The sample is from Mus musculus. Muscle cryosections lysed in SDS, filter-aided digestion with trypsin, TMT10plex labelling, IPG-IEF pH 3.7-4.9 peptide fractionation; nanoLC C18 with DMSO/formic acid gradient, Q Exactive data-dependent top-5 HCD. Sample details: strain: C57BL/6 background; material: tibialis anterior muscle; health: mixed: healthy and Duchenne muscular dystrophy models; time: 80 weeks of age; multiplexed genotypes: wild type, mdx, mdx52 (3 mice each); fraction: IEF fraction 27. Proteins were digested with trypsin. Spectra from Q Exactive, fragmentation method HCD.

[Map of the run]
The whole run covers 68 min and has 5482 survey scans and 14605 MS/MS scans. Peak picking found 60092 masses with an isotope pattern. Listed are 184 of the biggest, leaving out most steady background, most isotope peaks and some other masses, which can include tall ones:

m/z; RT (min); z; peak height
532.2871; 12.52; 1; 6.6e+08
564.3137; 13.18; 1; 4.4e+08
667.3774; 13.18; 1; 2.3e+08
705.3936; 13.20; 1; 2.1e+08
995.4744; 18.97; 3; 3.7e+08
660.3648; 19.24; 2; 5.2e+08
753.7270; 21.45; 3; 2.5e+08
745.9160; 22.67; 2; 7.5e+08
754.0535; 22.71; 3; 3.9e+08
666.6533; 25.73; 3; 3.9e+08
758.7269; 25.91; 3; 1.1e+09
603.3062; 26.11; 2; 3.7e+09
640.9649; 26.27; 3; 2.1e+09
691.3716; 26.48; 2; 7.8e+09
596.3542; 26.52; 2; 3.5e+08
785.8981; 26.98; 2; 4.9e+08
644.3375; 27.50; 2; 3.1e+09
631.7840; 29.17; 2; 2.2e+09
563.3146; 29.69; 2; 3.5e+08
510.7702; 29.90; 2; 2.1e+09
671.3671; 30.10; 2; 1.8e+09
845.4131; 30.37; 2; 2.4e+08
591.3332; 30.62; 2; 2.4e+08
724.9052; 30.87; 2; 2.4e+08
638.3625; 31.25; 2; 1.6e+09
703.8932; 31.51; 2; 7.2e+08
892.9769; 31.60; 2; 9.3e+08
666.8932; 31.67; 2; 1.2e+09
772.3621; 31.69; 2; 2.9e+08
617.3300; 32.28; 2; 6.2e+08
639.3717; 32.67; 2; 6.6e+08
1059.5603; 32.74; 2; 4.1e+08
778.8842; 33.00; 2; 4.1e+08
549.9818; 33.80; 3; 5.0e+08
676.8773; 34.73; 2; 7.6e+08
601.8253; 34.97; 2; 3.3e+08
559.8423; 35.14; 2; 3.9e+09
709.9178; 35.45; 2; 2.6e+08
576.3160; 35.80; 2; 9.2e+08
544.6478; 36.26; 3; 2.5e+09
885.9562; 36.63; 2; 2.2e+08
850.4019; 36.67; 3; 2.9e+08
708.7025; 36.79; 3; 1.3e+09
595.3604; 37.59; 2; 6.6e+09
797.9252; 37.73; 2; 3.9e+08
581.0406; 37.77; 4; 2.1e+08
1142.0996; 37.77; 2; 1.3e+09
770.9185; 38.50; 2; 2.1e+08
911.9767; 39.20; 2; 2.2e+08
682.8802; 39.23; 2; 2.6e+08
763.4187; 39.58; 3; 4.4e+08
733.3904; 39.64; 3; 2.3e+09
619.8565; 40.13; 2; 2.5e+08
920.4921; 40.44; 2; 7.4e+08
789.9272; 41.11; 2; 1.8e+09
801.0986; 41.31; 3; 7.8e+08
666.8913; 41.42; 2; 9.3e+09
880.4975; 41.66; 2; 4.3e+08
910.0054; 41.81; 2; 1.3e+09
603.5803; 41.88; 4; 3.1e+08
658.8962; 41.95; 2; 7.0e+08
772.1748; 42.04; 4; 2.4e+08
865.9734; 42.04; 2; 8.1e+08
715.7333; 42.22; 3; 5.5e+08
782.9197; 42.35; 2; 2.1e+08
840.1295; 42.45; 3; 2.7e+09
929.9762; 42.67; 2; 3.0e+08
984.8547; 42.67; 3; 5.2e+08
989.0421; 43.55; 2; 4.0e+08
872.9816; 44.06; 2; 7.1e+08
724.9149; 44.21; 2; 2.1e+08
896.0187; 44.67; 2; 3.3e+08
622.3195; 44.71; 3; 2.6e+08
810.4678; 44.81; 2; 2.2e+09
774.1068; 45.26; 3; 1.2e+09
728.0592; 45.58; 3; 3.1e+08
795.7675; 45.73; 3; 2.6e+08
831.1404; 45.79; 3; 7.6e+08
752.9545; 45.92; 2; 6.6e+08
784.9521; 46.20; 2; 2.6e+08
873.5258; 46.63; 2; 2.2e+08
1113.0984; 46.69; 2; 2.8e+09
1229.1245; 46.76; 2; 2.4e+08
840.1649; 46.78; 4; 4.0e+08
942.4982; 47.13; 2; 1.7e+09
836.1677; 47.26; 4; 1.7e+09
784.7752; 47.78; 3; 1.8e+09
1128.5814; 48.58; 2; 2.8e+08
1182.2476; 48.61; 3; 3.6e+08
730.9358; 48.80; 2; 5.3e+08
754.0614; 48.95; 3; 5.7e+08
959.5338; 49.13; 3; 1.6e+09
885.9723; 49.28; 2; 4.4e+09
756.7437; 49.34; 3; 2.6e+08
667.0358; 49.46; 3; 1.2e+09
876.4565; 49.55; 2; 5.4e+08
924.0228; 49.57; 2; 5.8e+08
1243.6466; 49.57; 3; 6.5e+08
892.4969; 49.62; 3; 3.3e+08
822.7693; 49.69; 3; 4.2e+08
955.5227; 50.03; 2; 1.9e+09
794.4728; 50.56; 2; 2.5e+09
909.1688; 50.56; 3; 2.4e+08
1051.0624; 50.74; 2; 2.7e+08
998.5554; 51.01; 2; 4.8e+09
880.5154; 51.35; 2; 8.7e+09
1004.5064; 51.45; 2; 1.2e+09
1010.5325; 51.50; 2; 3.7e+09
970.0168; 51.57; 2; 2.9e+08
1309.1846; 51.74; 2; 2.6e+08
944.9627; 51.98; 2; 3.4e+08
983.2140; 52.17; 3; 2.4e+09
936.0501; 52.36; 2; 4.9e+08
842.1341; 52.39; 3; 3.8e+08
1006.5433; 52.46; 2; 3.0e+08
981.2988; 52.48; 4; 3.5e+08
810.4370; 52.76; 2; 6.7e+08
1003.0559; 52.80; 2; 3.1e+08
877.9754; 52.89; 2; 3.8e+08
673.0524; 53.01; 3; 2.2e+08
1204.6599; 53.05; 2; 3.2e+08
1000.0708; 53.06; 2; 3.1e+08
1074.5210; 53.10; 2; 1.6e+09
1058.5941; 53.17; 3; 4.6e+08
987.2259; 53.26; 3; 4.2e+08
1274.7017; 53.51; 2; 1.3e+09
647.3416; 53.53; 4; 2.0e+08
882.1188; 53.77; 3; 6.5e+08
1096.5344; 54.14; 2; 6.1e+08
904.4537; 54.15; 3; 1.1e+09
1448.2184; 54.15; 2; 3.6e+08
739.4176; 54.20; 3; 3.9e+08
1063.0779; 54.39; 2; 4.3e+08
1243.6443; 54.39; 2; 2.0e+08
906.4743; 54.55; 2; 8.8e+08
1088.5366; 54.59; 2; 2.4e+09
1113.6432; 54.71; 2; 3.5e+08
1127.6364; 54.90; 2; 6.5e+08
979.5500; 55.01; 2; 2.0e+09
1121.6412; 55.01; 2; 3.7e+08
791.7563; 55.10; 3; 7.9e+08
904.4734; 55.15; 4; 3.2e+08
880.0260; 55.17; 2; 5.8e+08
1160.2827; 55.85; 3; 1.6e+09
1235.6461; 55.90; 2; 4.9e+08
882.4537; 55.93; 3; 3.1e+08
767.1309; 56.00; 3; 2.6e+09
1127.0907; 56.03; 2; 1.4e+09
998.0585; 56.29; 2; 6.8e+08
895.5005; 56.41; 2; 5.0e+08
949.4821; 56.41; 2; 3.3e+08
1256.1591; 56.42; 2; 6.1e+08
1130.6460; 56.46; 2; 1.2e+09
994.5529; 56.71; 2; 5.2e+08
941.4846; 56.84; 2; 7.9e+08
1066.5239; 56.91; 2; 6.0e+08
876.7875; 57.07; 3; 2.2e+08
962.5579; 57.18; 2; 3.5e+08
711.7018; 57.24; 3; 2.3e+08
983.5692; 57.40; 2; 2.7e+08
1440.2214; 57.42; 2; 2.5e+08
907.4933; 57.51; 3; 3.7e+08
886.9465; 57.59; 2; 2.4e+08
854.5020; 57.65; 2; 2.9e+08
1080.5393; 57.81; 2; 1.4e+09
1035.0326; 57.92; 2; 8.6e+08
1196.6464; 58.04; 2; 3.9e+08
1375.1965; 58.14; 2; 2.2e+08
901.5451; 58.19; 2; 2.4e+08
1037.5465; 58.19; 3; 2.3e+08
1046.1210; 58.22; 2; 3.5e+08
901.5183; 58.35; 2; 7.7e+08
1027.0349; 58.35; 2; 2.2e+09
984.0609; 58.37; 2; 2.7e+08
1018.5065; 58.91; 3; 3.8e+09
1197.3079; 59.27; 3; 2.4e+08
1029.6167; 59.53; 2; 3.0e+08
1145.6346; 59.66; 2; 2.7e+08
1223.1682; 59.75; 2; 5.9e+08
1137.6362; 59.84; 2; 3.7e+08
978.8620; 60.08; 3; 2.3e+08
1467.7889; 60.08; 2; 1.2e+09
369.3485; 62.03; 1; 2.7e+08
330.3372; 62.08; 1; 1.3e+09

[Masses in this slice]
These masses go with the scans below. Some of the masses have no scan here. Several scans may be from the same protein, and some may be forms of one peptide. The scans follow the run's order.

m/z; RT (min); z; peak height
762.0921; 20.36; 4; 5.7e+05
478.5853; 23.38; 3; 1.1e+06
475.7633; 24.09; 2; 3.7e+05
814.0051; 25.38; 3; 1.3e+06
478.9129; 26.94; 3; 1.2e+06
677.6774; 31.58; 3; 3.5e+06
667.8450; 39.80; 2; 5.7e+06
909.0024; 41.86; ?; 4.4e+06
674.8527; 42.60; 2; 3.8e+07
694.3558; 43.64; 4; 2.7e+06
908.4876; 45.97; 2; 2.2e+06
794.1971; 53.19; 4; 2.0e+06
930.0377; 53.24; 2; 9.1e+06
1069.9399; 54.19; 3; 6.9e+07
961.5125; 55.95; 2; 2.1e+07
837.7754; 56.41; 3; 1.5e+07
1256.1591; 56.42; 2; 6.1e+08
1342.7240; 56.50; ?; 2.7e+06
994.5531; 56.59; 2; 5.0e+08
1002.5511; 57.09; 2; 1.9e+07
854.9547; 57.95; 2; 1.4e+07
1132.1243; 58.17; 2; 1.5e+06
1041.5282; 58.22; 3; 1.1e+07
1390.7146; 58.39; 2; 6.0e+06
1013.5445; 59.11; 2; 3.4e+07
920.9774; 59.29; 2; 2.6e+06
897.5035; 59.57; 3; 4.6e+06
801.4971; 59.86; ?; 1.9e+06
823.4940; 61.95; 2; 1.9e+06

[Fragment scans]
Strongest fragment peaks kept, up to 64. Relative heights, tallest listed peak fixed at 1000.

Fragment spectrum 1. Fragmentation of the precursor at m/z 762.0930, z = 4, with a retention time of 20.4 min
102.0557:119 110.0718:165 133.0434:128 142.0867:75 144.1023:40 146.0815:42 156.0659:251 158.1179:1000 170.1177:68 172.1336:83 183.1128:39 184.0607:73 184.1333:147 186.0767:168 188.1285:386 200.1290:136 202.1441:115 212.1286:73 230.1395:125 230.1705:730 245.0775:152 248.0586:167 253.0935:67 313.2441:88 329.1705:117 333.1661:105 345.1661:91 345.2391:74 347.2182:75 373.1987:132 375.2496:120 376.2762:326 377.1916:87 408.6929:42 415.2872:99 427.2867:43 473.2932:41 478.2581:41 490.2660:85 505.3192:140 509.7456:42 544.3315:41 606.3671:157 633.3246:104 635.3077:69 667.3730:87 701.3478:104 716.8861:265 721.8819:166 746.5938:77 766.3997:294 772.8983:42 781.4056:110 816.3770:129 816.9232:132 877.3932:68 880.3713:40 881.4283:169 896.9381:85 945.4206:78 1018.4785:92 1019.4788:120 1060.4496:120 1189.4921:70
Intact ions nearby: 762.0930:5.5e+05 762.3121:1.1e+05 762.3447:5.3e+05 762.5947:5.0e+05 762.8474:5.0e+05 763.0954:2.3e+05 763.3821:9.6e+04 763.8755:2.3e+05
Best hit: [+229.1629]-M[+15.9949]C[+57.0215]K[+100.0160]DEDEC[+57.0215]AEGK[+229.1629]HDC[+57.0215]TEK[+229.1629]
Reliability: probable
Source protein: Fibrillin-1 (Fbn1, Q61554)
Interpreted peaks: 102.06 E immonium; 110.07 H immonium; 133.04 C(cam) immonium; 230.17 whole tag; 376.28 y1+; 478.26 y8+++; 505.32 y2+; 509.75 y6++; 544.33 int EGK[+229.1629]; 606.37 y3+; 667.37 int GK[+229.1629]HD; 701.35 b3-CH4SO+; 716.89 y8++; 766.40 y4+; 772.90 y9-NH3++; 781.41 y9++; 816.38 b4-CH4SO+; 816.92 y10++; 880.37 b4+; 881.43 y5+; 896.94 y11++; 945.42 b5-CH4SO+; 1018.48 y6+; 1060.45 b6-CH4SO+; 1189.49 b7-CH4SO+

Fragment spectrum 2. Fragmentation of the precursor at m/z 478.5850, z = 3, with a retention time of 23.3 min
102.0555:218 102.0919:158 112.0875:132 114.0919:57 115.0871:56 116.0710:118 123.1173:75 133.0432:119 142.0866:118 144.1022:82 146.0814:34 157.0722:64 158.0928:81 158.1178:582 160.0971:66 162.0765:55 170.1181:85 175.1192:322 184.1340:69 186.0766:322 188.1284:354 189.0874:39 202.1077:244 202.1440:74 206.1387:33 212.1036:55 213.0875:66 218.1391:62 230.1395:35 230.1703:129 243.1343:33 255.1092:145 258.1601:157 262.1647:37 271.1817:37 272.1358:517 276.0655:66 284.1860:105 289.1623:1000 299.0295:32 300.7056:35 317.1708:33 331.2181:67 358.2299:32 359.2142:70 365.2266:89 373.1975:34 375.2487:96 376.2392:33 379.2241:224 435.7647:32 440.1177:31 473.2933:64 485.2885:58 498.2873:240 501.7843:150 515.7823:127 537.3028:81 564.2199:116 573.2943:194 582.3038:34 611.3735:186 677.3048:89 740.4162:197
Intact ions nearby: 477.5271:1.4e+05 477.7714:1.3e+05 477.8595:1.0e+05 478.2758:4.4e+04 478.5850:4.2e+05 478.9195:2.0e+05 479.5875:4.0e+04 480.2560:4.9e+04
Best hit: [+229.1629]-ERLELC[+57.0215]DNR
Reliability: confident
Source protein: Cytochrome b-c1 complex subunit 6, mitochondrial (Uqcrh, P99028)
Interpreted peaks: 102.06 E immonium; 112.09 R-NH3 immonium; 133.04 C(cam) immonium; 158.09 y1-NH3+; 175.12 y1+; 230.17 whole tag; 243.13 int LE; 258.16 b2++; 272.14 y2-NH3+; 276.07 int C[+57.0215]D; 289.16 y2+; 331.22 a1+; 359.21 b1+; 379.22 b4++; 435.76 b5++; 498.29 b2-NH3+; 515.78 b6++; 564.22 y4+; 573.29 b7++; 611.37 b3-NH3+; 677.30 y5+; 740.42 b4-NH3+

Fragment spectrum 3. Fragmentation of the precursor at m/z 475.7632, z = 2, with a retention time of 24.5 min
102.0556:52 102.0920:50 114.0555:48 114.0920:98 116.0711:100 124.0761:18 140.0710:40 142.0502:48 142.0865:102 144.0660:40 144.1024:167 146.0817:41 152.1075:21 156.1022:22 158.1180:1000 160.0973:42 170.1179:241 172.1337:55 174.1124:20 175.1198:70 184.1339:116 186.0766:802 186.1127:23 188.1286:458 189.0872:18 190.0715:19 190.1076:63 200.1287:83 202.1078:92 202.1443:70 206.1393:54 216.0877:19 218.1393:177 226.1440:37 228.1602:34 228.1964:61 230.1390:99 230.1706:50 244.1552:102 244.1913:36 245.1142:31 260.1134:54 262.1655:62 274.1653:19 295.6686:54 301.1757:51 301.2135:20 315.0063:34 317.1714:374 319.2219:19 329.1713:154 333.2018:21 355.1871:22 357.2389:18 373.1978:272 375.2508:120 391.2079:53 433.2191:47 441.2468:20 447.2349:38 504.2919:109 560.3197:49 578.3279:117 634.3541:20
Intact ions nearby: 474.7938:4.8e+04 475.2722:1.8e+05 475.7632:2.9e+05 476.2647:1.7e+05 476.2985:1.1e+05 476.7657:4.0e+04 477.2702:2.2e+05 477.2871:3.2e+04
Best hit: no reliable match

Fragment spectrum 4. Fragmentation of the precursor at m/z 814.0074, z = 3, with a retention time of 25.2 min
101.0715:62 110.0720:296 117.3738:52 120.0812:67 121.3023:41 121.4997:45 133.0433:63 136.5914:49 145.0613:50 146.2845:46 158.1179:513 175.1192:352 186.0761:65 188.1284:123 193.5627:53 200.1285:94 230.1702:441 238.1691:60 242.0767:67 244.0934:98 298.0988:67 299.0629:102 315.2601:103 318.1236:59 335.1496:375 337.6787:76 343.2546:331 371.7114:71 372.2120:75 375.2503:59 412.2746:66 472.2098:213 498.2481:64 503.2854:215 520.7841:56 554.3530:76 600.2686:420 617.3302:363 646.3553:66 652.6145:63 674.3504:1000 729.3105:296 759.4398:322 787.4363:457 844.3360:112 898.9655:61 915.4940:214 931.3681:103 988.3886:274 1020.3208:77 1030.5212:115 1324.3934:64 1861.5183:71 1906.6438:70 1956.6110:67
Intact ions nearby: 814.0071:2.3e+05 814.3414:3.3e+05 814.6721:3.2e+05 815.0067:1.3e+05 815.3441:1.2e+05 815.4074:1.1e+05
Best hit: [+229.1629]-LC[+57.0215]NGIQDC[+57.0215]M[+15.9949]DGSDEGAHC[+57.0215]R
Reliability: confident
Source protein: Prolow-density lipoprotein receptor-related protein 1 (Lrp1, Q91ZX7)
Interpreted peaks: 101.07 Q immonium; 110.07 H immonium; 133.04 C(cam) immonium; 145.06 int GS; 175.12 y1+; 230.17 whole tag; 244.09 int QD; 298.10 int HC[+57.0215]; 315.26 a1+; 318.12 y2-NH3+; 335.15 y2+; 343.25 b1+; 472.21 y3+; 503.29 b2+; 600.27 y5+; 617.33 b3+; 646.36 a4+; 674.35 b4+; 729.31 y6+; 759.44 a5+; 787.44 b5+; 844.34 y7+; 915.49 b6+; 931.37 y8+; 988.39 y9+; 1030.52 b7+

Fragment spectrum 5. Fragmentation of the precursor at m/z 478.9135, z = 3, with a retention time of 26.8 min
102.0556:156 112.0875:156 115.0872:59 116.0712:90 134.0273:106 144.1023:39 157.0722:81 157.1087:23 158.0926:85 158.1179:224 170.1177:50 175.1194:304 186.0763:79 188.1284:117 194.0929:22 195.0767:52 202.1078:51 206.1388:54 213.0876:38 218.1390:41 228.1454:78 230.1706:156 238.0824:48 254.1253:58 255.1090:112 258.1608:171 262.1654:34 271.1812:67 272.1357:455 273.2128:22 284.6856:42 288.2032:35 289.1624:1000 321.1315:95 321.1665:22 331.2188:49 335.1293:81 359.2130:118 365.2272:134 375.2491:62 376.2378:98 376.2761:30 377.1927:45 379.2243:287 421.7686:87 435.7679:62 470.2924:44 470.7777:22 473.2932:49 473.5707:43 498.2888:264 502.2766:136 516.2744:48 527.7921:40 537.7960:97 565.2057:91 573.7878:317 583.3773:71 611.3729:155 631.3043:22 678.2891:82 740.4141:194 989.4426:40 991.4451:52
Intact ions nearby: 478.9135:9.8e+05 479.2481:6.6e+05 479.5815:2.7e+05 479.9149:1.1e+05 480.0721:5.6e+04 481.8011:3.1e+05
Best hit: unknown

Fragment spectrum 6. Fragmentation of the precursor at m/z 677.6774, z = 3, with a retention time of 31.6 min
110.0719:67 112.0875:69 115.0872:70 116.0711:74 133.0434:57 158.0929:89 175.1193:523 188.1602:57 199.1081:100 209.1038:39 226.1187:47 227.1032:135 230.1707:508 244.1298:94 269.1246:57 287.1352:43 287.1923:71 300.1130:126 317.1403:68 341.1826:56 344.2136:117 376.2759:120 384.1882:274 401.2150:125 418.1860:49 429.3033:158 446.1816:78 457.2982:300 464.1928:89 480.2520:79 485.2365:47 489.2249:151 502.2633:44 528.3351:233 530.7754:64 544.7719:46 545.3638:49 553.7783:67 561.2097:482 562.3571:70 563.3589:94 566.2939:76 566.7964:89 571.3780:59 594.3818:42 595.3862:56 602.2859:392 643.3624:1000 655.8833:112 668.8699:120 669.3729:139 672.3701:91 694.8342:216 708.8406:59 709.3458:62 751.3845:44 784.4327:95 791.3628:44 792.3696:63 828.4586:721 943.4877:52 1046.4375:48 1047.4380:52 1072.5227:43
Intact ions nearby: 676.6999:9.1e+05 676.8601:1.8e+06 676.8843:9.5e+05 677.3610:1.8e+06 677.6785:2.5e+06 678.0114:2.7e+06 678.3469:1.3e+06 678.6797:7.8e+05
Best hit: [+229.1629]-GGLADC[+57.0215]REN[+0.9840]GVGITPER
Reliability: confident
Source protein: Microtubule-associated protein (Map4, A0A0G2JFH2)
Interpreted peaks: 112.09 R-NH3 immonium; 133.04 C(cam) immonium; 158.09 y1-NH3+; 175.12 y1+; 199.11 int TP; 227.10 int PE; 230.17 whole tag; 287.14 y2-NH3+; 287.19 b1+; 317.14 int C[+57.0215]R; 344.21 b2+; 384.19 y3-NH3+; 401.22 y3+; 429.30 a3+; 446.18 int C[+57.0215]RE; 457.30 b3+; 480.25 b7++; 485.24 y4-NH3+; 502.26 y4+; 528.34 b4+; 544.77 b8++; 561.21 int DC[+57.0215]RE; 602.29 b9++; 643.36 b5+; 672.37 y6+; 694.83 y12++; 708.84 b12++; 709.35 b12++ isotope; 828.46 y8+; 943.49 y9+; 1072.52 y10+

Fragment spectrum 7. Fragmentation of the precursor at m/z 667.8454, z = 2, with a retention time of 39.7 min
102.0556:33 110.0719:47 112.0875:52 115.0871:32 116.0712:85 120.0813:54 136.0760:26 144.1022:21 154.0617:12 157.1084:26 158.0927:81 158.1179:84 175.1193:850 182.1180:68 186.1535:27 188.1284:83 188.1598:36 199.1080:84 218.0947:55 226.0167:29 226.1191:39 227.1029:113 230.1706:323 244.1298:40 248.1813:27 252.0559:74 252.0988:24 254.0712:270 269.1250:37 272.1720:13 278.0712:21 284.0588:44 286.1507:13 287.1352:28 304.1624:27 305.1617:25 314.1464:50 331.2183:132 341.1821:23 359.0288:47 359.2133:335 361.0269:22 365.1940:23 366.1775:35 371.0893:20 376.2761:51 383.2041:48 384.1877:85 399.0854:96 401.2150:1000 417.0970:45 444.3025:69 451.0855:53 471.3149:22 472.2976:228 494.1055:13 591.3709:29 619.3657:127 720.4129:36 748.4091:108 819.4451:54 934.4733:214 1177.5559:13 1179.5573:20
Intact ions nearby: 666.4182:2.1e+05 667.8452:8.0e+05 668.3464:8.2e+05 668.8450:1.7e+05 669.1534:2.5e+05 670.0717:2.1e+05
Best hit: [+229.1629]-ELFEADPER
Reliability: confident
Source protein: Glucose-6-phosphate isomerase (Gpi, P06745)
Interpreted peaks: 102.06 E immonium; 112.09 R-NH3 immonium; 120.08 F immonium; 157.11 y1-H2O+; 158.09 y1-NH3+; 175.12 y1+; 199.11 int PE-CO; 227.10 int PE; 230.17 whole tag; 286.15 y2-H2O+; 287.14 y2-NH3+; 304.16 y2+; 331.22 a1+; 359.21 b1+; 383.20 y3-H2O+; 384.19 y3-NH3+; 401.22 y3+; 444.30 a2+; 472.30 b2+; 591.37 a3+; 619.37 b3+; 720.41 a4+; 748.41 b4+; 819.45 b5+; 934.47 b6+

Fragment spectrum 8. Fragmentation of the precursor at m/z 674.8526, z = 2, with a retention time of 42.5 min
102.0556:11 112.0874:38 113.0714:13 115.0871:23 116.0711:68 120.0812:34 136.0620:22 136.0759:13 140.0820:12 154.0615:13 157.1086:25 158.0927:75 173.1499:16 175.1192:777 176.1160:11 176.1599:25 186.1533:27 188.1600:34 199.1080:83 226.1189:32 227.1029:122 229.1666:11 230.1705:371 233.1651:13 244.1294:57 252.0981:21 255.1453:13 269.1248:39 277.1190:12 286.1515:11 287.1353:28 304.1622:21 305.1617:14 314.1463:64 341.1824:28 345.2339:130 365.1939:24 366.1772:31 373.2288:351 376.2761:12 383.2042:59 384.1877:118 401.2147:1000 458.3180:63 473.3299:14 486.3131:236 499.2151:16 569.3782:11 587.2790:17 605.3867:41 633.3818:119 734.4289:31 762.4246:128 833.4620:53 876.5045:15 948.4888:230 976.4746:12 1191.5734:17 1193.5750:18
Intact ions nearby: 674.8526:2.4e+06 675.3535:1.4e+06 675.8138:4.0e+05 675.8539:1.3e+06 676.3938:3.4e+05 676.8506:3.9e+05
Compared with scan 7, the neutral mass is about 14.01 Da heavier. The peaks in common include that scan's y1+, y2+ and y3+. Moved by the same mass: that scan's b1+ to 373.23, b2+ to 486.31, b3+ to 633.38, b4+ to 762.42, b5+ to 833.46.
Best hit: [+229.1629]-E[+14.0157]LFEADPER
Reliability: probable
Source protein: Glucose-6-phosphate isomerase (Gpi, P06745)
Interpreted peaks: 102.06 E immonium; 112.09 R-NH3 immonium; 120.08 F immonium; 157.11 y1-H2O+; 158.09 y1-NH3+; 175.12 y1+; 199.11 int PE-CO; 227.10 int PE; 230.17 whole tag; 277.12 int FE; 286.15 y2-H2O+; 287.14 y2-NH3+; 304.16 y2+; 345.23 a1+; 373.23 b1+; 383.20 y3-H2O+; 384.19 y3-NH3+; 401.21 y3+; 458.32 a2+; 486.31 b2+; 499.22 y4-NH3+; 587.28 y5+; 605.39 a3+; 633.38 b3+; 734.43 a4+; 762.42 b4+; 833.46 b5+; 948.49 b6+; 976.47 y8+

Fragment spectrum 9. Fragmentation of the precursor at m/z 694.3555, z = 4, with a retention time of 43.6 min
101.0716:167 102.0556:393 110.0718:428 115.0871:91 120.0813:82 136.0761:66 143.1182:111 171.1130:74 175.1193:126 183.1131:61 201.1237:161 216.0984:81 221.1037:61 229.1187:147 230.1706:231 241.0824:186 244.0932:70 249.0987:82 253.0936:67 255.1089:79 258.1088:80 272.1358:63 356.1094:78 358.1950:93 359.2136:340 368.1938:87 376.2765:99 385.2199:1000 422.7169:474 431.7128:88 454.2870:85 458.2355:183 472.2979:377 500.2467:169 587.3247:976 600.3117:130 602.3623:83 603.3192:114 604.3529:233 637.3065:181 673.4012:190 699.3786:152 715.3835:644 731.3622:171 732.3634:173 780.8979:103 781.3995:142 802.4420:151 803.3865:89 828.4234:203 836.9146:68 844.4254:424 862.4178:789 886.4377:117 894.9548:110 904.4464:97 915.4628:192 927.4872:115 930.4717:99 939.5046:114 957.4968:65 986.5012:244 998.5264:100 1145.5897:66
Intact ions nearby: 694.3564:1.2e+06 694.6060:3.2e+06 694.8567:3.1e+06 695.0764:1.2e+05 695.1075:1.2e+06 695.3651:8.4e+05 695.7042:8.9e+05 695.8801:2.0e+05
Best hit: [+229.1629]-EIDQEAAVEVSQLRDPQHDLD[-18.0106]R
Reliability: probable
Source protein: Cytochrome b-c1 complex subunit Rieske, mitochondrial (Uqcrfs1, Q9CR68)
Interpreted peaks: 101.07 Q immonium; 102.06 E immonium; 110.07 H immonium; 143.12 int AV-CO; 171.11 int AV; 175.12 y1+; 201.12 int ID-CO; 216.10 int SQ; 229.12 int ID; 230.17 whole tag; 244.09 int DQ; 253.09 int HD; 255.11 y2-NH3+; 258.11 int QE; 272.14 y2+; 359.21 b1+; 368.19 y3-NH3+; 385.22 y3+; 431.71 y7++; 454.29 b2-H2O+; 472.30 b2+; 500.25 y4+; 587.32 b3+; 637.31 y5+; 715.38 b4+; 731.36 y12++; 780.90 y13++; 781.40 y13++ isotope; 836.91 y14-NH3++; 844.43 b5+; 862.42 y7+; 886.44 y15-NH3++; 894.95 y15++; 915.46 b6+; 930.47 y16++; 986.50 b7+

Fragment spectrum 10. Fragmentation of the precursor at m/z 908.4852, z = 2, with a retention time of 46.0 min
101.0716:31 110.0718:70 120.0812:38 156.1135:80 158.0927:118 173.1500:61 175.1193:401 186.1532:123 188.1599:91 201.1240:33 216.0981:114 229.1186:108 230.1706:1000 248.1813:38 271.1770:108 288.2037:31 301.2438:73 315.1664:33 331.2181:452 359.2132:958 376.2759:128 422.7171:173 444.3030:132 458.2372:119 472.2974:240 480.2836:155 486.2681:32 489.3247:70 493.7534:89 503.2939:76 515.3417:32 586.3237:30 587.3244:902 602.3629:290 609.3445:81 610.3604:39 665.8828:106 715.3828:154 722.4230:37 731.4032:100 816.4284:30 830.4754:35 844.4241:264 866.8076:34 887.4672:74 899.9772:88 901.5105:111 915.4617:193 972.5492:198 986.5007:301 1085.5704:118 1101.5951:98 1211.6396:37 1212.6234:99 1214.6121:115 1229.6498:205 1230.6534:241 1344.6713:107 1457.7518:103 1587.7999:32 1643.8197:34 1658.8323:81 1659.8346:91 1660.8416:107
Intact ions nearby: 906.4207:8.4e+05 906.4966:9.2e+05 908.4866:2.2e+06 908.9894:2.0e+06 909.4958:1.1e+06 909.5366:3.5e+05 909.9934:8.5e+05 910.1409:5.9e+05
Relative to scan 9, this peptide measures about 958.44 Da lighter. Recurring here: scan 9's b1+, b2+, b3+, b4+, b5+, b6+, b7+ and y1+.
Best hit: [+229.1629]-EIDQEAAVEVSQLR
Reliability: confident
Source protein: Cytochrome b-c1 complex subunit Rieske, mitochondrial (Uqcrfs1, Q9CR68)
Interpreted peaks: 101.07 Q immonium; 158.09 y1-NH3+; 175.12 y1+; 201.12 int ID-CO; 216.10 int SQ; 229.12 int ID; 230.17 whole tag; 271.18 y2-NH3+; 288.20 y2+; 315.17 int VSQ; 331.22 a1+; 359.21 b1+; 444.30 a2+; 472.30 b2+; 486.27 y4-NH3+; 503.29 y4+; 587.32 b3+; 602.36 y5+; 715.38 b4+; 731.40 y6+; 816.43 a5+; 830.48 y7+; 844.42 b5+; 887.47 a6+; 899.98 parent-NH3++; 901.51 y8+; 915.46 b6+; 972.55 y9+; 986.50 b7+; 1085.57 b8+; 1101.60 y10+; 1211.64 y11-H2O+; 1212.62 y11-NH3+; 1214.61 b9+; 1229.65 y11+; 1230.65 y11+ isotope; 1344.67 y12+; 1457.75 y13+

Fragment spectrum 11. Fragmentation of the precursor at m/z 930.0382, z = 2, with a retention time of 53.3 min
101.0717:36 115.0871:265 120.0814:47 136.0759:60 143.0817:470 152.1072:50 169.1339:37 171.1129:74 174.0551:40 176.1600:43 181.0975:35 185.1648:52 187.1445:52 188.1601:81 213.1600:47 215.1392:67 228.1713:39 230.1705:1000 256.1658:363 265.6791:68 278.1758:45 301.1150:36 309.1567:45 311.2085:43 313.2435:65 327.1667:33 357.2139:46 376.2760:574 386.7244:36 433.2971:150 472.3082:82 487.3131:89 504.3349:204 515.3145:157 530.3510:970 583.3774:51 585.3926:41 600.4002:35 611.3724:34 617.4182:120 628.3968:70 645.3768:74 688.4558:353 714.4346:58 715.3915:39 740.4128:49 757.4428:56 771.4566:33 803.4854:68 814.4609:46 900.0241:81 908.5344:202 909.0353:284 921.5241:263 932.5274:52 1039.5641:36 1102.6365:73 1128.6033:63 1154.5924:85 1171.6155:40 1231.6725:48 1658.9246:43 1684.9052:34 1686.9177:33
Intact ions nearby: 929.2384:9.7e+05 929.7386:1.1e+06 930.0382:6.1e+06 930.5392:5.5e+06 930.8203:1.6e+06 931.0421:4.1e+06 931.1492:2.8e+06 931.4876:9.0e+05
Best hit: [+229.1629]-GK[+100.0160]LEGLEDALQK[+229.1629]
Reliability: unlikely
Source protein: Keratin, type II cytoskeletal 6A (Krt6a, P50446) (or a close relative), a common contaminant, if the peptide is right
Interpreted peaks: 101.07 Q immonium; 230.17 whole tag; 376.28 y1+; 487.31 a2+; 504.33 y2+; 600.40 a3+; 617.42 y3+; 628.40 b3+; 688.46 y4+; 740.41 b4-NH3+; 757.44 b4+; 803.49 y5+; 814.46 b5+; 921.52 parent-NH3++; 932.53 y6+; 1039.56 b7-NH3+; 1102.64 y8+; 1154.59 b8-NH3+; 1171.62 b8+; 1231.67 y9+

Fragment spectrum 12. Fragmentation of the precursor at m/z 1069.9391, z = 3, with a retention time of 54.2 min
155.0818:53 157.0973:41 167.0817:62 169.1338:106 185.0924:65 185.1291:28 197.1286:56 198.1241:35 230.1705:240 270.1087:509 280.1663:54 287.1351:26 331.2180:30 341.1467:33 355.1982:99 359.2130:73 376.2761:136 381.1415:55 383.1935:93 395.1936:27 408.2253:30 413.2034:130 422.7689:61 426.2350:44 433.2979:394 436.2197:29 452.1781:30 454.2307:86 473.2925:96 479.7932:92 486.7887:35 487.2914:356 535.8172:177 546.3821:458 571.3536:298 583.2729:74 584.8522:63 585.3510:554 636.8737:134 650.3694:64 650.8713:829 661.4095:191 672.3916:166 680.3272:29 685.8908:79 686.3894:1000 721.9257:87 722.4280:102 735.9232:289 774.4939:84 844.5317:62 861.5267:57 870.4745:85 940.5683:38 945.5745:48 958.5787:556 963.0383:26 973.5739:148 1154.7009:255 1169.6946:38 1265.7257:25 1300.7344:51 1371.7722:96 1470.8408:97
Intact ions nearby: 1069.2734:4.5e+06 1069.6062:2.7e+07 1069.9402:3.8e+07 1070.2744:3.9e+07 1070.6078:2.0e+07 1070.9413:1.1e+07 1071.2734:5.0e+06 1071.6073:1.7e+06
Best hit: [+229.1629]-EQK[+229.1629]EPVMAVPGDLAEPVPSLDLGK[+229.1629] with an M+1 precursor
Reliability: confident
Source protein: Myozenin-3 (Myoz3, Q8R4E4)
Interpreted peaks: 155.08 int PG; 157.10 int PS-CO; 167.08 int PS-H2O; 169.13 int PV-CO; 185.09 int PS; 185.13 int LA; 197.13 int PV; 230.17 whole tag; 270.11 int PGD; 331.22 a1+; 359.21 b1+; 376.28 y1+; 383.19 int PGDL; 413.20 int PSLD; 422.77 b3++; 433.30 y2+; 454.23 int PGDLA; 479.79 y7++; 487.29 b4++; 535.82 b5++; 546.38 y3+; 583.27 int PGDLAE; 585.35 b6++; 650.87 b7++; 661.41 y4+; 686.39 b8++; 735.92 b9++; 774.49 y5+; 844.53 b3+; 861.53 y6+; 870.47 b12++; 940.57 y7-H2O+; 945.57 a4+; 958.58 y7+; 973.57 b4+; 1154.70 y9+; 1169.69 b6+; 1265.73 y10-H2O+; 1300.73 b7+; 1371.77 b8+; 1470.84 b9+

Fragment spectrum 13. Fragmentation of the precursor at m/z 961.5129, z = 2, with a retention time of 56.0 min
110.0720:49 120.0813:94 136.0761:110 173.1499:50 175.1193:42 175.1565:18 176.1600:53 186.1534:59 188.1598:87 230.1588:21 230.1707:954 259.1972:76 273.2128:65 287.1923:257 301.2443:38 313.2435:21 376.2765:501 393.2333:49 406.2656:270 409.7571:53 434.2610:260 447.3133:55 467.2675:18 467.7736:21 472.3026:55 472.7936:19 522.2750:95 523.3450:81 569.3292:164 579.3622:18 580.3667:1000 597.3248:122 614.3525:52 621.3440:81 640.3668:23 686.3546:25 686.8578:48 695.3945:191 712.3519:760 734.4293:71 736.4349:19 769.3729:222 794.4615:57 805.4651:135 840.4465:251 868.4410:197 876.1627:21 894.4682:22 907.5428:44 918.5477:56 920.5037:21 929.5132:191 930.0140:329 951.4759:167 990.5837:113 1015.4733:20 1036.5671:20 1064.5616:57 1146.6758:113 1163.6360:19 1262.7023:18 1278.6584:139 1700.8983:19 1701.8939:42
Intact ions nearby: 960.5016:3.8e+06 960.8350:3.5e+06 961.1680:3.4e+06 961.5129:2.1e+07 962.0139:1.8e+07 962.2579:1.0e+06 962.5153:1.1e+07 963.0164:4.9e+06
Best hit: [+229.1629]-GFYDGVM[+15.9949]LVDGFK[+229.1629]
Reliability: confident
Source protein: Leucine--tRNA ligase, cytoplasmic (Lars1, Q8BMJ2)
Interpreted peaks: 120.08 F immonium; 136.08 Y immonium; 230.17 whole tag; 259.20 a1+; 287.19 b1+; 376.28 y1+; 406.27 a2+; 434.26 b2+; 523.35 y2+; 569.33 a3+; 580.37 y3+; 597.32 b3+; 695.39 y4+; 712.35 b4+; 769.37 b5+; 794.46 y5+; 840.45 a6+; 868.44 b6+; 907.54 y6+; 929.51 parent-CH4SO++; 930.01 parent-CH4SO++ isotope; 951.48 b7-CH4SO+; 990.58 y7-CH4SO+; 1015.47 b7+; 1036.57 y7-H2O+; 1064.56 b8-CH4SO+; 1146.68 y9-CH4SO+; 1163.64 b9-CH4SO+; 1278.66 b10-CH4SO+

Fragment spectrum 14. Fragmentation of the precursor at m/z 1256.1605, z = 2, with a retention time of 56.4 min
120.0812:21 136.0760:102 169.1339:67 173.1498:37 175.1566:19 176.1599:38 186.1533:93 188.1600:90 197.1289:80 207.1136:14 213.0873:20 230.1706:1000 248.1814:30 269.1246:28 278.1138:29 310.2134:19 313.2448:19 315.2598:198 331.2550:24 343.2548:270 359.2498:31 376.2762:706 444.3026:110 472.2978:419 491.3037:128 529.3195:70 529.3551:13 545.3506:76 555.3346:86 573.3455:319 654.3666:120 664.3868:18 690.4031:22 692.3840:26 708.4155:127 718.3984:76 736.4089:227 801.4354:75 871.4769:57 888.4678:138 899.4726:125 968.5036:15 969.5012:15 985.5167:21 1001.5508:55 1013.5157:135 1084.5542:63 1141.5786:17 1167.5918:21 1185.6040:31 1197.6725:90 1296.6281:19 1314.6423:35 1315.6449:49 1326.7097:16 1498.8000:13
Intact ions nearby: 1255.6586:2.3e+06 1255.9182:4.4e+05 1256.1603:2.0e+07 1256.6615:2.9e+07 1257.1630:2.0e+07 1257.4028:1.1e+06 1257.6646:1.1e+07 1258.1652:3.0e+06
Best hit: [+229.1629]-LETYYNATEPVISFYDK[+229.1629]
Reliability: confident
Source protein: Adenylate kinase isoenzyme 1 (Ak1, Q9R0Y5)
Interpreted peaks: 120.08 F immonium; 136.08 Y immonium; 169.13 int PV-CO; 197.13 int PV; 230.17 whole tag; 278.11 int YN; 310.21 int PVI; 315.26 a1+; 343.25 b1+; 359.25 y1-NH3+; 376.28 y1+; 444.30 a2+; 472.30 b2+; 491.30 y2+; 545.35 a3+; 555.33 b3-H2O+; 573.35 b3+; 654.37 y3+; 708.42 a4+; 718.40 b4-H2O+; 736.41 b4+; 801.44 y4+; 871.48 a5+; 888.47 y5+; 899.47 b5+; 985.52 a6+; 1001.55 y6+; 1013.52 b6+; 1084.55 b7+; 1167.59 b8-H2O+; 1185.60 b8+; 1197.67 y8+; 1296.63 b9-H2O+; 1314.64 b9+; 1315.64 b9+ isotope; 1326.71 y9+; 1498.80 y11+

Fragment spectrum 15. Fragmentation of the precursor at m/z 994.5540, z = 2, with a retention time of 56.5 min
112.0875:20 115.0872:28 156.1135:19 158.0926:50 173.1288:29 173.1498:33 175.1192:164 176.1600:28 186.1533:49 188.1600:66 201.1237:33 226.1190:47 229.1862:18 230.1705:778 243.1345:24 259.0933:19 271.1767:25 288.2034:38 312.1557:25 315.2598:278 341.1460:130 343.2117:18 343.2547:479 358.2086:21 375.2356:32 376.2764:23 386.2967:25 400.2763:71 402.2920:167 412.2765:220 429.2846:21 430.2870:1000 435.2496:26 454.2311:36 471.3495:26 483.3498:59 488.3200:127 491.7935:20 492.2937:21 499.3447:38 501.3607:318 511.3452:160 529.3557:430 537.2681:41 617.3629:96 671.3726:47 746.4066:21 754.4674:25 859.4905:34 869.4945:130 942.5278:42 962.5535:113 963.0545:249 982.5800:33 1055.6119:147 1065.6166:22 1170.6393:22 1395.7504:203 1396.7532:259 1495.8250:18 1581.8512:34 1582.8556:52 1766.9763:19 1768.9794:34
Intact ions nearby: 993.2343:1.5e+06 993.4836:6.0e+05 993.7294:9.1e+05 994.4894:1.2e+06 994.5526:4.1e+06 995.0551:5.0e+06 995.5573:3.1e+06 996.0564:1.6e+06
Best hit: [+229.1629]-LSVPQDLM[+15.9949]IEELSLR
Reliability: confident
Source protein: Myozenin-3 (Myoz3, Q8R4E4)
Interpreted peaks: 112.09 R-NH3 immonium; 158.09 y1-NH3+; 173.13 int LS-CO; 175.12 y1+; 201.12 int LS; 226.12 int PQ; 230.17 whole tag; 243.13 int IE; 259.09 int EE; 271.18 y2-NH3+; 288.20 y2+; 315.26 a1+; 341.15 int PQD; 343.25 b1+; 358.21 y3-NH3+; 375.24 y3+; 402.29 a2+; 412.28 b2-H2O+; 430.29 b2+; 454.23 int PQDL; 488.32 y4+; 501.36 a3+; 511.35 b3-H2O+; 529.36 b3+; 617.36 y5+; 746.41 y6+; 754.47 b5+; 859.49 y7+; 869.49 b6+; 942.53 y8-CH4SO+; 962.55 parent-CH4SO++; 963.05 parent-CH4SO++ isotope; 982.58 b7+; 1055.61 y9-CH4SO+; 1065.62 b8-CH4SO+; 1170.64 y10-CH4SO+; 1395.75 y12-CH4SO+; 1396.75 y12-CH4SO+ isotope; 1581.85 y14-CH4SO+; 1582.86 y14-CH4SO+ isotope

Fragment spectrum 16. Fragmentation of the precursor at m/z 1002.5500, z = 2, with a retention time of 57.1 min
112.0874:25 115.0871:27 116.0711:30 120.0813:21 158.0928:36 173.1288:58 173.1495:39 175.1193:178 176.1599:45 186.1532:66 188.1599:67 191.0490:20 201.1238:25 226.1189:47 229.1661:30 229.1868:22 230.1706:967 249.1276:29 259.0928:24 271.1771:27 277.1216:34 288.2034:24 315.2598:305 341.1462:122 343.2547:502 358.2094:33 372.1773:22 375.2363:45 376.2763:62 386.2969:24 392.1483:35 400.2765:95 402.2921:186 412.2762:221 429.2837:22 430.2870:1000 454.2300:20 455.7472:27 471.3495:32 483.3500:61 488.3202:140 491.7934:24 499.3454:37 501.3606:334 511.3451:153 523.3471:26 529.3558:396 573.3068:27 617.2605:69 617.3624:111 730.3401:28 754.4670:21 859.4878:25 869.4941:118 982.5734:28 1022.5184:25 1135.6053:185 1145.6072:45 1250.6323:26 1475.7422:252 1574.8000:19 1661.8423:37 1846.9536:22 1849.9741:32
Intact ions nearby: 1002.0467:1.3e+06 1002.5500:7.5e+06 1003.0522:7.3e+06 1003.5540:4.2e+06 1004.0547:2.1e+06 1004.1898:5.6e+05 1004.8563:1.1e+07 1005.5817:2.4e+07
Relative to scan 15, this peptide measures about 15.99 Da heavier. Shared peaks include that scan's b6+, b7+, y1+, y2+, y3+, y4+, y5+ and y7+.
Best hit: [+229.1629]-LSVPQDLM[+31.9898]IEELSLR
Reliability: probable
Source protein: Myozenin-3 (Myoz3, Q8R4E4)
Interpreted peaks: 112.09 R-NH3 immonium; 158.09 y1-NH3+; 173.13 int LS-CO; 175.12 y1+; 201.12 int LS; 226.12 int PQ; 230.17 whole tag; 249.13 int LM[+31.9898]-CO; 259.09 int EE; 271.18 y2-NH3+; 277.12 int LM[+31.9898]; 288.20 y2+; 315.26 a1+; 341.15 int PQD; 343.25 b1+; 358.21 y3-NH3+; 372.18 int IEE; 375.24 y3+; 392.15 int DLM[+31.9898]; 402.29 a2+; 412.28 b2-H2O+; 430.29 b2+; 454.23 int PQDL; 488.32 y4+; 501.36 a3+; 511.35 b3-H2O+; 529.36 b3+; 617.26 int PQDLM[+31.9898]; 617.36 y5+; 730.34 int PQDLM[+31.9898]I; 754.47 b5+; 859.49 y7+; 869.49 b6+; 982.57 b7+; 1022.52 y8+; 1135.61 y9+; 1145.61 b8+; 1250.63 y10+; 1475.74 y12+; 1574.80 y13+; 1661.84 y14+

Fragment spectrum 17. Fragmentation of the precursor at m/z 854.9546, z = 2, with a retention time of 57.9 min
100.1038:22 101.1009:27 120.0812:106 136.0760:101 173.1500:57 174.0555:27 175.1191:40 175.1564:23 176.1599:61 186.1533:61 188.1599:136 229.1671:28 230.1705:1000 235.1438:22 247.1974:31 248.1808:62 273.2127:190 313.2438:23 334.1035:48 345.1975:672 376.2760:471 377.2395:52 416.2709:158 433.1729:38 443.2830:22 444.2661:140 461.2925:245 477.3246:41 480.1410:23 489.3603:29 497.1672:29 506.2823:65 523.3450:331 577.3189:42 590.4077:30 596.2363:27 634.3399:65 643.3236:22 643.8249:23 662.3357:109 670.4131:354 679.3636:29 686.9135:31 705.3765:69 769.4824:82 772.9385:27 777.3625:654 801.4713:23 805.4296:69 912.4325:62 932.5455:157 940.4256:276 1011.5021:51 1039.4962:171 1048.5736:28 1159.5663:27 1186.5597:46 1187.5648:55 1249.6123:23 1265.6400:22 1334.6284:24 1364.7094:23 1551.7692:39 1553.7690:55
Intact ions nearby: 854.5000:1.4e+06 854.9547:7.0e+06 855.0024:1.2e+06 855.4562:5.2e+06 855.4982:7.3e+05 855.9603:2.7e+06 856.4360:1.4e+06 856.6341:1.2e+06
Best hit: [+229.1629]-DVW[+31.9898]DYVFFK[+229.1629]
Reliability: probable
Source protein: Leucine--tRNA ligase, cytoplasmic (Lars1, Q8BMJ2)
Interpreted peaks: 120.08 F immonium; 136.08 Y immonium; 230.17 whole tag; 334.10 int W[+31.9898]D; 345.20 b1+; 376.28 y1+; 416.27 a2+; 433.17 int VW[+31.9898]D; 444.27 b2+; 497.17 int W[+31.9898]DY; 523.35 y2+; 596.24 int VW[+31.9898]DY; 634.34 a3+; 662.34 b3+; 670.41 y3+; 769.48 y4+; 777.36 b4+; 912.43 a5+; 932.55 y5+; 940.43 b5+; 1011.50 a6+; 1039.50 b6+; 1186.56 b7+; 1187.56 b7+ isotope; 1265.64 y7+; 1364.71 y8+

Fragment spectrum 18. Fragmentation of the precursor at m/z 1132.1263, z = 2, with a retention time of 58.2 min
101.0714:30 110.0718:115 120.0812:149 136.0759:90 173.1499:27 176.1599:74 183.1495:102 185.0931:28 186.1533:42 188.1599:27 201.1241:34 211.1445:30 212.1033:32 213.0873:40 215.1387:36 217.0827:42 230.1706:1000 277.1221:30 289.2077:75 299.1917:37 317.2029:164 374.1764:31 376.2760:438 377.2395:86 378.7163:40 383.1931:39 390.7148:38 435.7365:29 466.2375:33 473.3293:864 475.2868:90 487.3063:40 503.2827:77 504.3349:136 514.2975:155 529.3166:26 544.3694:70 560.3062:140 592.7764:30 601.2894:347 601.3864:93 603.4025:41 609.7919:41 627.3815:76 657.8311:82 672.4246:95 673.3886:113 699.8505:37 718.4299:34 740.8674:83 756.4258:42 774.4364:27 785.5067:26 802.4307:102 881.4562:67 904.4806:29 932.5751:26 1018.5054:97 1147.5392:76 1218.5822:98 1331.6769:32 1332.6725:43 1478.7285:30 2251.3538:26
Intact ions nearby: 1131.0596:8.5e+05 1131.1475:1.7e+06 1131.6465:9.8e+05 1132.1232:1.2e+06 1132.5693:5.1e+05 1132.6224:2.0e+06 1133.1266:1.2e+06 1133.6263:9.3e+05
Best hit: [+229.1629]-SWGLETDEALFLAGAPK[+229.1629]
Reliability: confident
Source protein: Cytosolic 5'-nucleotidase 1A (Nt5c1a, A3KFX0)
Interpreted peaks: 120.08 F immonium; 217.08 int TD; 230.17 whole tag; 289.21 a1+; 317.20 b1+; 376.28 y1+; 473.33 y2+; 475.29 a2+; 503.28 b2+; 544.37 y3+; 560.31 b3+; 601.39 y4+; 672.42 y5+; 673.39 b4+; 774.44 a5+; 785.51 y6+; 802.43 b5+; 932.58 y7+; 1018.51 b7+; 1147.54 b8+; 1218.58 b9+; 1331.68 b10+; 1332.67 b10+ isotope; 1478.73 b11+

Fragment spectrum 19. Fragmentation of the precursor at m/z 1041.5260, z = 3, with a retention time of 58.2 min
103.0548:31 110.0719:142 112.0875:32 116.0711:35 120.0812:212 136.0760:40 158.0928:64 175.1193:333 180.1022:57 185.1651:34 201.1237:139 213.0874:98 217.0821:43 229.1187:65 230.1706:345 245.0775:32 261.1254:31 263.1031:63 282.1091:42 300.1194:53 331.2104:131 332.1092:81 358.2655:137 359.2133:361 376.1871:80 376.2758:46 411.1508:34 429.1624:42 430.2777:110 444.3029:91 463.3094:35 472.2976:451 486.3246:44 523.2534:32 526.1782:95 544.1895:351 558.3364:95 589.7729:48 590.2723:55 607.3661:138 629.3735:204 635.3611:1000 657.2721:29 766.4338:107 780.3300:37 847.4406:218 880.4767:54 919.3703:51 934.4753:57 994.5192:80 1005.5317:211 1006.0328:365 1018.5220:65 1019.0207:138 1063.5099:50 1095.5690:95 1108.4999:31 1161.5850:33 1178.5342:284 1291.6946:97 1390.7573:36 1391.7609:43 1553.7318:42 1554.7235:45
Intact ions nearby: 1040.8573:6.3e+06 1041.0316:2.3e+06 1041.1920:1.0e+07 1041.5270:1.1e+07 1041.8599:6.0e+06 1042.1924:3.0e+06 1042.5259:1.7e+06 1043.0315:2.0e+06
Best hit: [+229.1629]-ELYPDSEDIFDIVLM[+15.9949]TNNHAQVGVR with an M+2 precursor
Reliability: confident
Source protein: Cytosolic 5'-nucleotidase 1A (Nt5c1a, A3KFX0)
Interpreted peaks: 110.07 H immonium; 112.09 R-NH3 immonium; 120.08 F immonium; 136.08 Y immonium; 158.09 y1-NH3+; 175.12 y1+; 201.12 int DI-CO; 213.09 int PD; 217.08 int SE; 229.12 int DI; 230.17 whole tag; 245.08 int ED; 261.13 int YP; 263.10 int FD; 282.11 int PDS-H2O; 300.12 int PDS; 331.21 y3+; 332.11 int DSE; 359.21 b1+; 376.19 int DIF; 429.16 int PDSE; 430.28 y4+; 444.30 a2+; 472.30 b2+; 544.19 int PDSED; 558.34 y5+; 607.37 a3+; 629.37 y6+; 635.36 b3+; 657.27 int PDSEDI; 766.43 y7+; 847.44 b5+; 880.48 y8+; 934.48 b6+; 994.52 y9+; 1063.51 b7+; 1095.57 y10+; 1178.53 b8+; 1291.69 y12-CH4SO+; 1390.76 y13-CH4SO+; 1391.76 y13-CH4SO+ isotope; 1553.73 b11+; 1554.72 b11+ isotope

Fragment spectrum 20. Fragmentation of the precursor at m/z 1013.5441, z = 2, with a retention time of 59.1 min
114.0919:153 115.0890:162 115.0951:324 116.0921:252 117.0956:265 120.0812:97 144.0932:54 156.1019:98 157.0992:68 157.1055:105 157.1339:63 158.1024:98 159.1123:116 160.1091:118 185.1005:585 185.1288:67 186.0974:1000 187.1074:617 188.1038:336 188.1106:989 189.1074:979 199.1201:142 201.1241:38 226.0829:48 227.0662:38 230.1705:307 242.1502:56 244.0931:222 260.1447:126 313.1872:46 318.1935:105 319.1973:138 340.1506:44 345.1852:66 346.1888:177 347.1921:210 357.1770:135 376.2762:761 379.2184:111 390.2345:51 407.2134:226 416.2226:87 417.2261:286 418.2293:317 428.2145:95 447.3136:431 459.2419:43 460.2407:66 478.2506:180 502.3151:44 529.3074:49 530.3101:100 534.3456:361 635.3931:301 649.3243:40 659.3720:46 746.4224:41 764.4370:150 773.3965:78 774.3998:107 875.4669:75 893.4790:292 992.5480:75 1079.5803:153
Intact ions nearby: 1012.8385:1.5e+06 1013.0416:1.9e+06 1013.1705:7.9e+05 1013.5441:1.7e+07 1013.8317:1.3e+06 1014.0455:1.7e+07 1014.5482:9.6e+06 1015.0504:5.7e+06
Best hit: not identified

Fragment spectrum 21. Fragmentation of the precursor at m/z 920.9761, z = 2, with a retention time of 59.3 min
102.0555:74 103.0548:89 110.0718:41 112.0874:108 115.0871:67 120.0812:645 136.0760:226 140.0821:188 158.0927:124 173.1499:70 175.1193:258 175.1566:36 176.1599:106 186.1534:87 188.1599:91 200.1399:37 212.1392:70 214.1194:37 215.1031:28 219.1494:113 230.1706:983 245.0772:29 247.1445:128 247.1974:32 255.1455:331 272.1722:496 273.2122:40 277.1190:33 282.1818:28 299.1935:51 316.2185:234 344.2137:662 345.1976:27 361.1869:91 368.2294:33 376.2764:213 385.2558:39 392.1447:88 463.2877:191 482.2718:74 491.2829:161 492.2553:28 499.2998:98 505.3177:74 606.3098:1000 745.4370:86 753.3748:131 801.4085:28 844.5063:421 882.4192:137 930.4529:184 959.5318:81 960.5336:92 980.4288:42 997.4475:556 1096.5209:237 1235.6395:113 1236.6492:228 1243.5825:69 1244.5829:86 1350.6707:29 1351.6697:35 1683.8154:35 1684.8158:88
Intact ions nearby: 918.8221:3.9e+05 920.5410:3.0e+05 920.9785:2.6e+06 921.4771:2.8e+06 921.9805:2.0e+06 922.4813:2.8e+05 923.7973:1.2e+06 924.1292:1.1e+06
Best hit: [+229.1629]-NFDFEDVFVNIPR
Reliability: confident
Source protein: NADH dehydrogenase [ubiquinone] 1 alpha subcomplex subunit 9, mitochondrial (Ndufa9, Q9DC69)
Interpreted peaks: 102.06 E immonium; 112.09 R-NH3 immonium; 120.08 F immonium; 158.09 y1-NH3+; 175.12 y1+; 214.12 int VN; 215.10 int DV; 219.15 int VF-CO; 230.17 whole tag; 245.08 int ED; 247.14 int VF; 255.15 y2-NH3+; 272.17 y2+; 277.12 int FE; 316.22 a1+; 344.21 b1+; 361.19 int FVN; 368.23 y3-NH3+; 385.26 y3+; 392.14 int DFE; 463.29 a2+; 482.27 y4-NH3+; 491.28 b2+; 499.30 y4+; 606.31 b3+; 745.44 y6+; 753.37 b4+; 844.51 y7+; 882.42 b5+; 959.53 y8+; 960.53 y8+ isotope; 980.43 b6-NH3+; 997.45 b6+; 1096.52 b7+; 1235.64 y10+; 1243.58 b8+; 1244.58 b8+ isotope; 1350.67 y11+; 1351.67 y11+ isotope

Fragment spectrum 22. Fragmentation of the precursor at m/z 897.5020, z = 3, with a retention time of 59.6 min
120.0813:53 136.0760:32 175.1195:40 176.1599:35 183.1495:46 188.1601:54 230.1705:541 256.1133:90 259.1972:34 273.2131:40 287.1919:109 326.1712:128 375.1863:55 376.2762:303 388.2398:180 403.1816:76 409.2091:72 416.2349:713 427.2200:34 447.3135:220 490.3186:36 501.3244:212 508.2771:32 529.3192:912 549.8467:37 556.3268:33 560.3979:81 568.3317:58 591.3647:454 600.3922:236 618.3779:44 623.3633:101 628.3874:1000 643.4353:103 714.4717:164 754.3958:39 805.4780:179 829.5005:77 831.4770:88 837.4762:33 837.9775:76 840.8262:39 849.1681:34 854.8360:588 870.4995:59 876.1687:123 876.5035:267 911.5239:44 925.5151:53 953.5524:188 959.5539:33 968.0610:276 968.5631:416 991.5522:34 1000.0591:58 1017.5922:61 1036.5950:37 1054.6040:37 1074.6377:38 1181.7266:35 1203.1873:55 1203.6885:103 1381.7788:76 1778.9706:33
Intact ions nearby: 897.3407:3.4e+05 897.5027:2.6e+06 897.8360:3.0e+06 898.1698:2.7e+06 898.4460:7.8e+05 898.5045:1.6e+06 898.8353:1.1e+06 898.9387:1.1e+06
Best hit: [+229.1629]-GELVPLDTVLDM[+15.9949]LRDAM[+15.9949]LAK[+229.1629]
Reliability: confident
Source protein: Adenylate kinase isoenzyme 1 (Ak1, Q9R0Y5)
Interpreted peaks: 230.17 whole tag; 259.20 a1+; 287.19 b1+; 326.17 int PLD; 376.28 y1+; 388.24 a2+; 416.23 b2+; 427.22 int PLDT; 447.31 y2+; 501.32 a3+; 529.32 b3+; 560.40 y3+; 600.39 a4+; 628.39 b4+; 643.44 y4-CH4SO+; 714.47 y5-CH4SO+; 829.50 y6-CH4SO+; 876.17 parent-CH4SO+++; 876.50 parent-CH4SO+++ isotope; 953.55 b7+; 1036.60 b8-H2O+; 1054.60 b8+; 1381.78 b11+

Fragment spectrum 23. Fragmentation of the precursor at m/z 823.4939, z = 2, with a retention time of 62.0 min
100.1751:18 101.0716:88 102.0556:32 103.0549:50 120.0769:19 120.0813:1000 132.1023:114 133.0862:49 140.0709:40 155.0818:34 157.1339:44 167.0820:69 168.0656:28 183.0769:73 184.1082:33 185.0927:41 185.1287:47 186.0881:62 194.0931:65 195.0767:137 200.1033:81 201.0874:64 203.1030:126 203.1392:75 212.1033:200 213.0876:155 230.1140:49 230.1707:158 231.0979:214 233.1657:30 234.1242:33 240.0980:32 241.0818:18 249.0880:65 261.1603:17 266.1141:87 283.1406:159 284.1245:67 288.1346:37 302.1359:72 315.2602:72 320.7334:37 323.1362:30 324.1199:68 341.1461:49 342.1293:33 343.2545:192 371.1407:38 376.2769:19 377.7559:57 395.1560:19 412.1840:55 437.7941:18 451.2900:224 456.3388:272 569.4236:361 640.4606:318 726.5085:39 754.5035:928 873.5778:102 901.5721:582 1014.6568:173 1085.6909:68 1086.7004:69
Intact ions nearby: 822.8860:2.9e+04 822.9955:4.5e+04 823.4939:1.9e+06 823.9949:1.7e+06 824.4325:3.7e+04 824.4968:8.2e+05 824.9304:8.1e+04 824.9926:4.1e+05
Best hit: [+229.1629]-ILLANFLAQTEAL
Reliability: confident
Source protein: Glucose-6-phosphate isomerase (Gpi, P06745)
Interpreted peaks: 101.07 Q immonium; 102.06 E immonium; 120.08 F immonium; 132.10 y1+; 183.08 int EA-H2O; 185.13 y2-H2O+; 186.09 int AN; 200.10 int AQ; 201.09 int EA; 203.10 int TE-CO; 203.14 y2+; 212.10 int QT-H2O; 213.09 int TE-H2O; 230.11 int QT; 230.17 whole tag; 231.10 int TE; 233.17 int FL-CO; 261.16 int FL; 284.12 int TEA-H2O; 302.14 int TEA; 315.26 a1+; 343.25 b1+; 456.34 b2+; 569.42 b3+; 640.46 b4+; 726.51 a5+; 754.50 b5+; 873.58 a6+; 901.57 b6+; 1014.66 b7+; 1085.69 b8+; 1086.70 b8+ isotope

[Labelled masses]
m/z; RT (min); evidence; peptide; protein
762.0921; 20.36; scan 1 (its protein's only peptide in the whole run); [+229.1629]-M[+15.9949]C[+57.0215]K[+100.0160]DEDEC[+57.0215]AEGK[+229.1629]HDC[+57.0215]TEK[+229.1629]; Fbn1 (rests on one peptide)
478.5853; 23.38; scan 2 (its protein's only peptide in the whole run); [+229.1629]-ERLELC[+57.0215]DNR; Uqcrh (rests on one peptide)
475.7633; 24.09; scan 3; not assigned; -
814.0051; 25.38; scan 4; [+229.1629]-LC[+57.0215]NGIQDC[+57.0215]M[+15.9949]DGSDEGAHC[+57.0215]R; Lrp1
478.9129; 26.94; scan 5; not assigned; -
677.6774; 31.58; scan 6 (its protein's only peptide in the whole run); [+229.1629]-GGLADC[+57.0215]REN[+0.9840]GVGITPER; Map4 (rests on one peptide)
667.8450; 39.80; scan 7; [+229.1629]-ELFEADPER; Gpi
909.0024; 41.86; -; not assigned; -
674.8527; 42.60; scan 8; [+229.1629]-E[+14.0157]LFEADPER; Gpi
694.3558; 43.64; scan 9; [+229.1629]-EIDQEAAVEVSQLRDPQHDLD[-18.0106]R; Uqcrfs1
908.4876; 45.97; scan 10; [+229.1629]-EIDQEAAVEVSQLR; Uqcrfs1
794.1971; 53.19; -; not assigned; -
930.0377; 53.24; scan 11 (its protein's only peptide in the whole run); [+229.1629]-GK[+100.0160]LEGLEDALQK[+229.1629] (only a guess); Krt6a (or a close relative), a contaminant, if the peptide is right (rests on one peptide)
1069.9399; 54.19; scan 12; [+229.1629]-EQK[+229.1629]EPVMAVPGDLAEPVPSLDLGK[+229.1629] with an M+1 precursor; Myoz3
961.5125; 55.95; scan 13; [+229.1629]-GFYDGVM[+15.9949]LVDGFK[+229.1629]; Lars1
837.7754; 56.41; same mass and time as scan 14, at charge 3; [+229.1629]-LETYYNATEPVISFYDK[+229.1629]; Ak1
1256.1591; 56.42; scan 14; [+229.1629]-LETYYNATEPVISFYDK[+229.1629]; Ak1
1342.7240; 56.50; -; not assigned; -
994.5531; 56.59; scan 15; [+229.1629]-LSVPQDLM[+15.9949]IEELSLR; Myoz3
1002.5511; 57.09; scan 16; [+229.1629]-LSVPQDLM[+31.9898]IEELSLR; Myoz3
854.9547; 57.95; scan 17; [+229.1629]-DVW[+31.9898]DYVFFK[+229.1629]; Lars1
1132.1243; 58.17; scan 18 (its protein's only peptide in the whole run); [+229.1629]-SWGLETDEALFLAGAPK[+229.1629]; Nt5c1a (rests on one peptide)
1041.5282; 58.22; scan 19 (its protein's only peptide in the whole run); [+229.1629]-ELYPDSEDIFDIVLM[+15.9949]TNNHAQVGVR with an M+2 precursor; Nt5c1a (rests on one peptide)
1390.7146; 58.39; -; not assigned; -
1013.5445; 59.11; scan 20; not assigned; -
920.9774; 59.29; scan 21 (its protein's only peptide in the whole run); [+229.1629]-NFDFEDVFVNIPR; Ndufa9 (rests on one peptide)
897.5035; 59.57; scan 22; [+229.1629]-GELVPLDTVLDM[+15.9949]LRDAM[+15.9949]LAK[+229.1629]; Ak1
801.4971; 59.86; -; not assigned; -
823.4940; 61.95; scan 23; [+229.1629]-ILLANFLAQTEAL; Gpi

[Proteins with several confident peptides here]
- Scans 7, 8 and 23: 2 peptides of Glucose-6-phosphate isomerase (Gpi, P06745). These scans cover residues 28-36 and 424-436 of its 558 residues.
- Scans 9 and 10: 2 peptides of Cytochrome b-c1 complex subunit Rieske, mitochondrial (Uqcrfs1, Q9CR68). These scans cover residues 183-204 of its 274 residues.
- Scans 12, 15 and 16: 2 peptides of Myozenin-3 (Myoz3, Q8R4E4). These scans cover residues 5-28 and 30-44 of its 245 residues.
- Scans 13 and 17: 2 peptides of Leucine--tRNA ligase, cytoplasmic (Lars1, Q8BMJ2). These scans cover residues 473-485 and 635-643 of its 1178 residues.
- Scans 14 and 22: 2 peptides of Adenylate kinase isoenzyme 1 (Ak1, Q9R0Y5). These scans cover residues 64-83 and 150-166 of its 194 residues.
- Scans 18 and 19: 2 peptides of Cytosolic 5'-nucleotidase 1A (Nt5c1a, A3KFX0). These scans cover residues 109-133 and 295-311 of its 365 residues.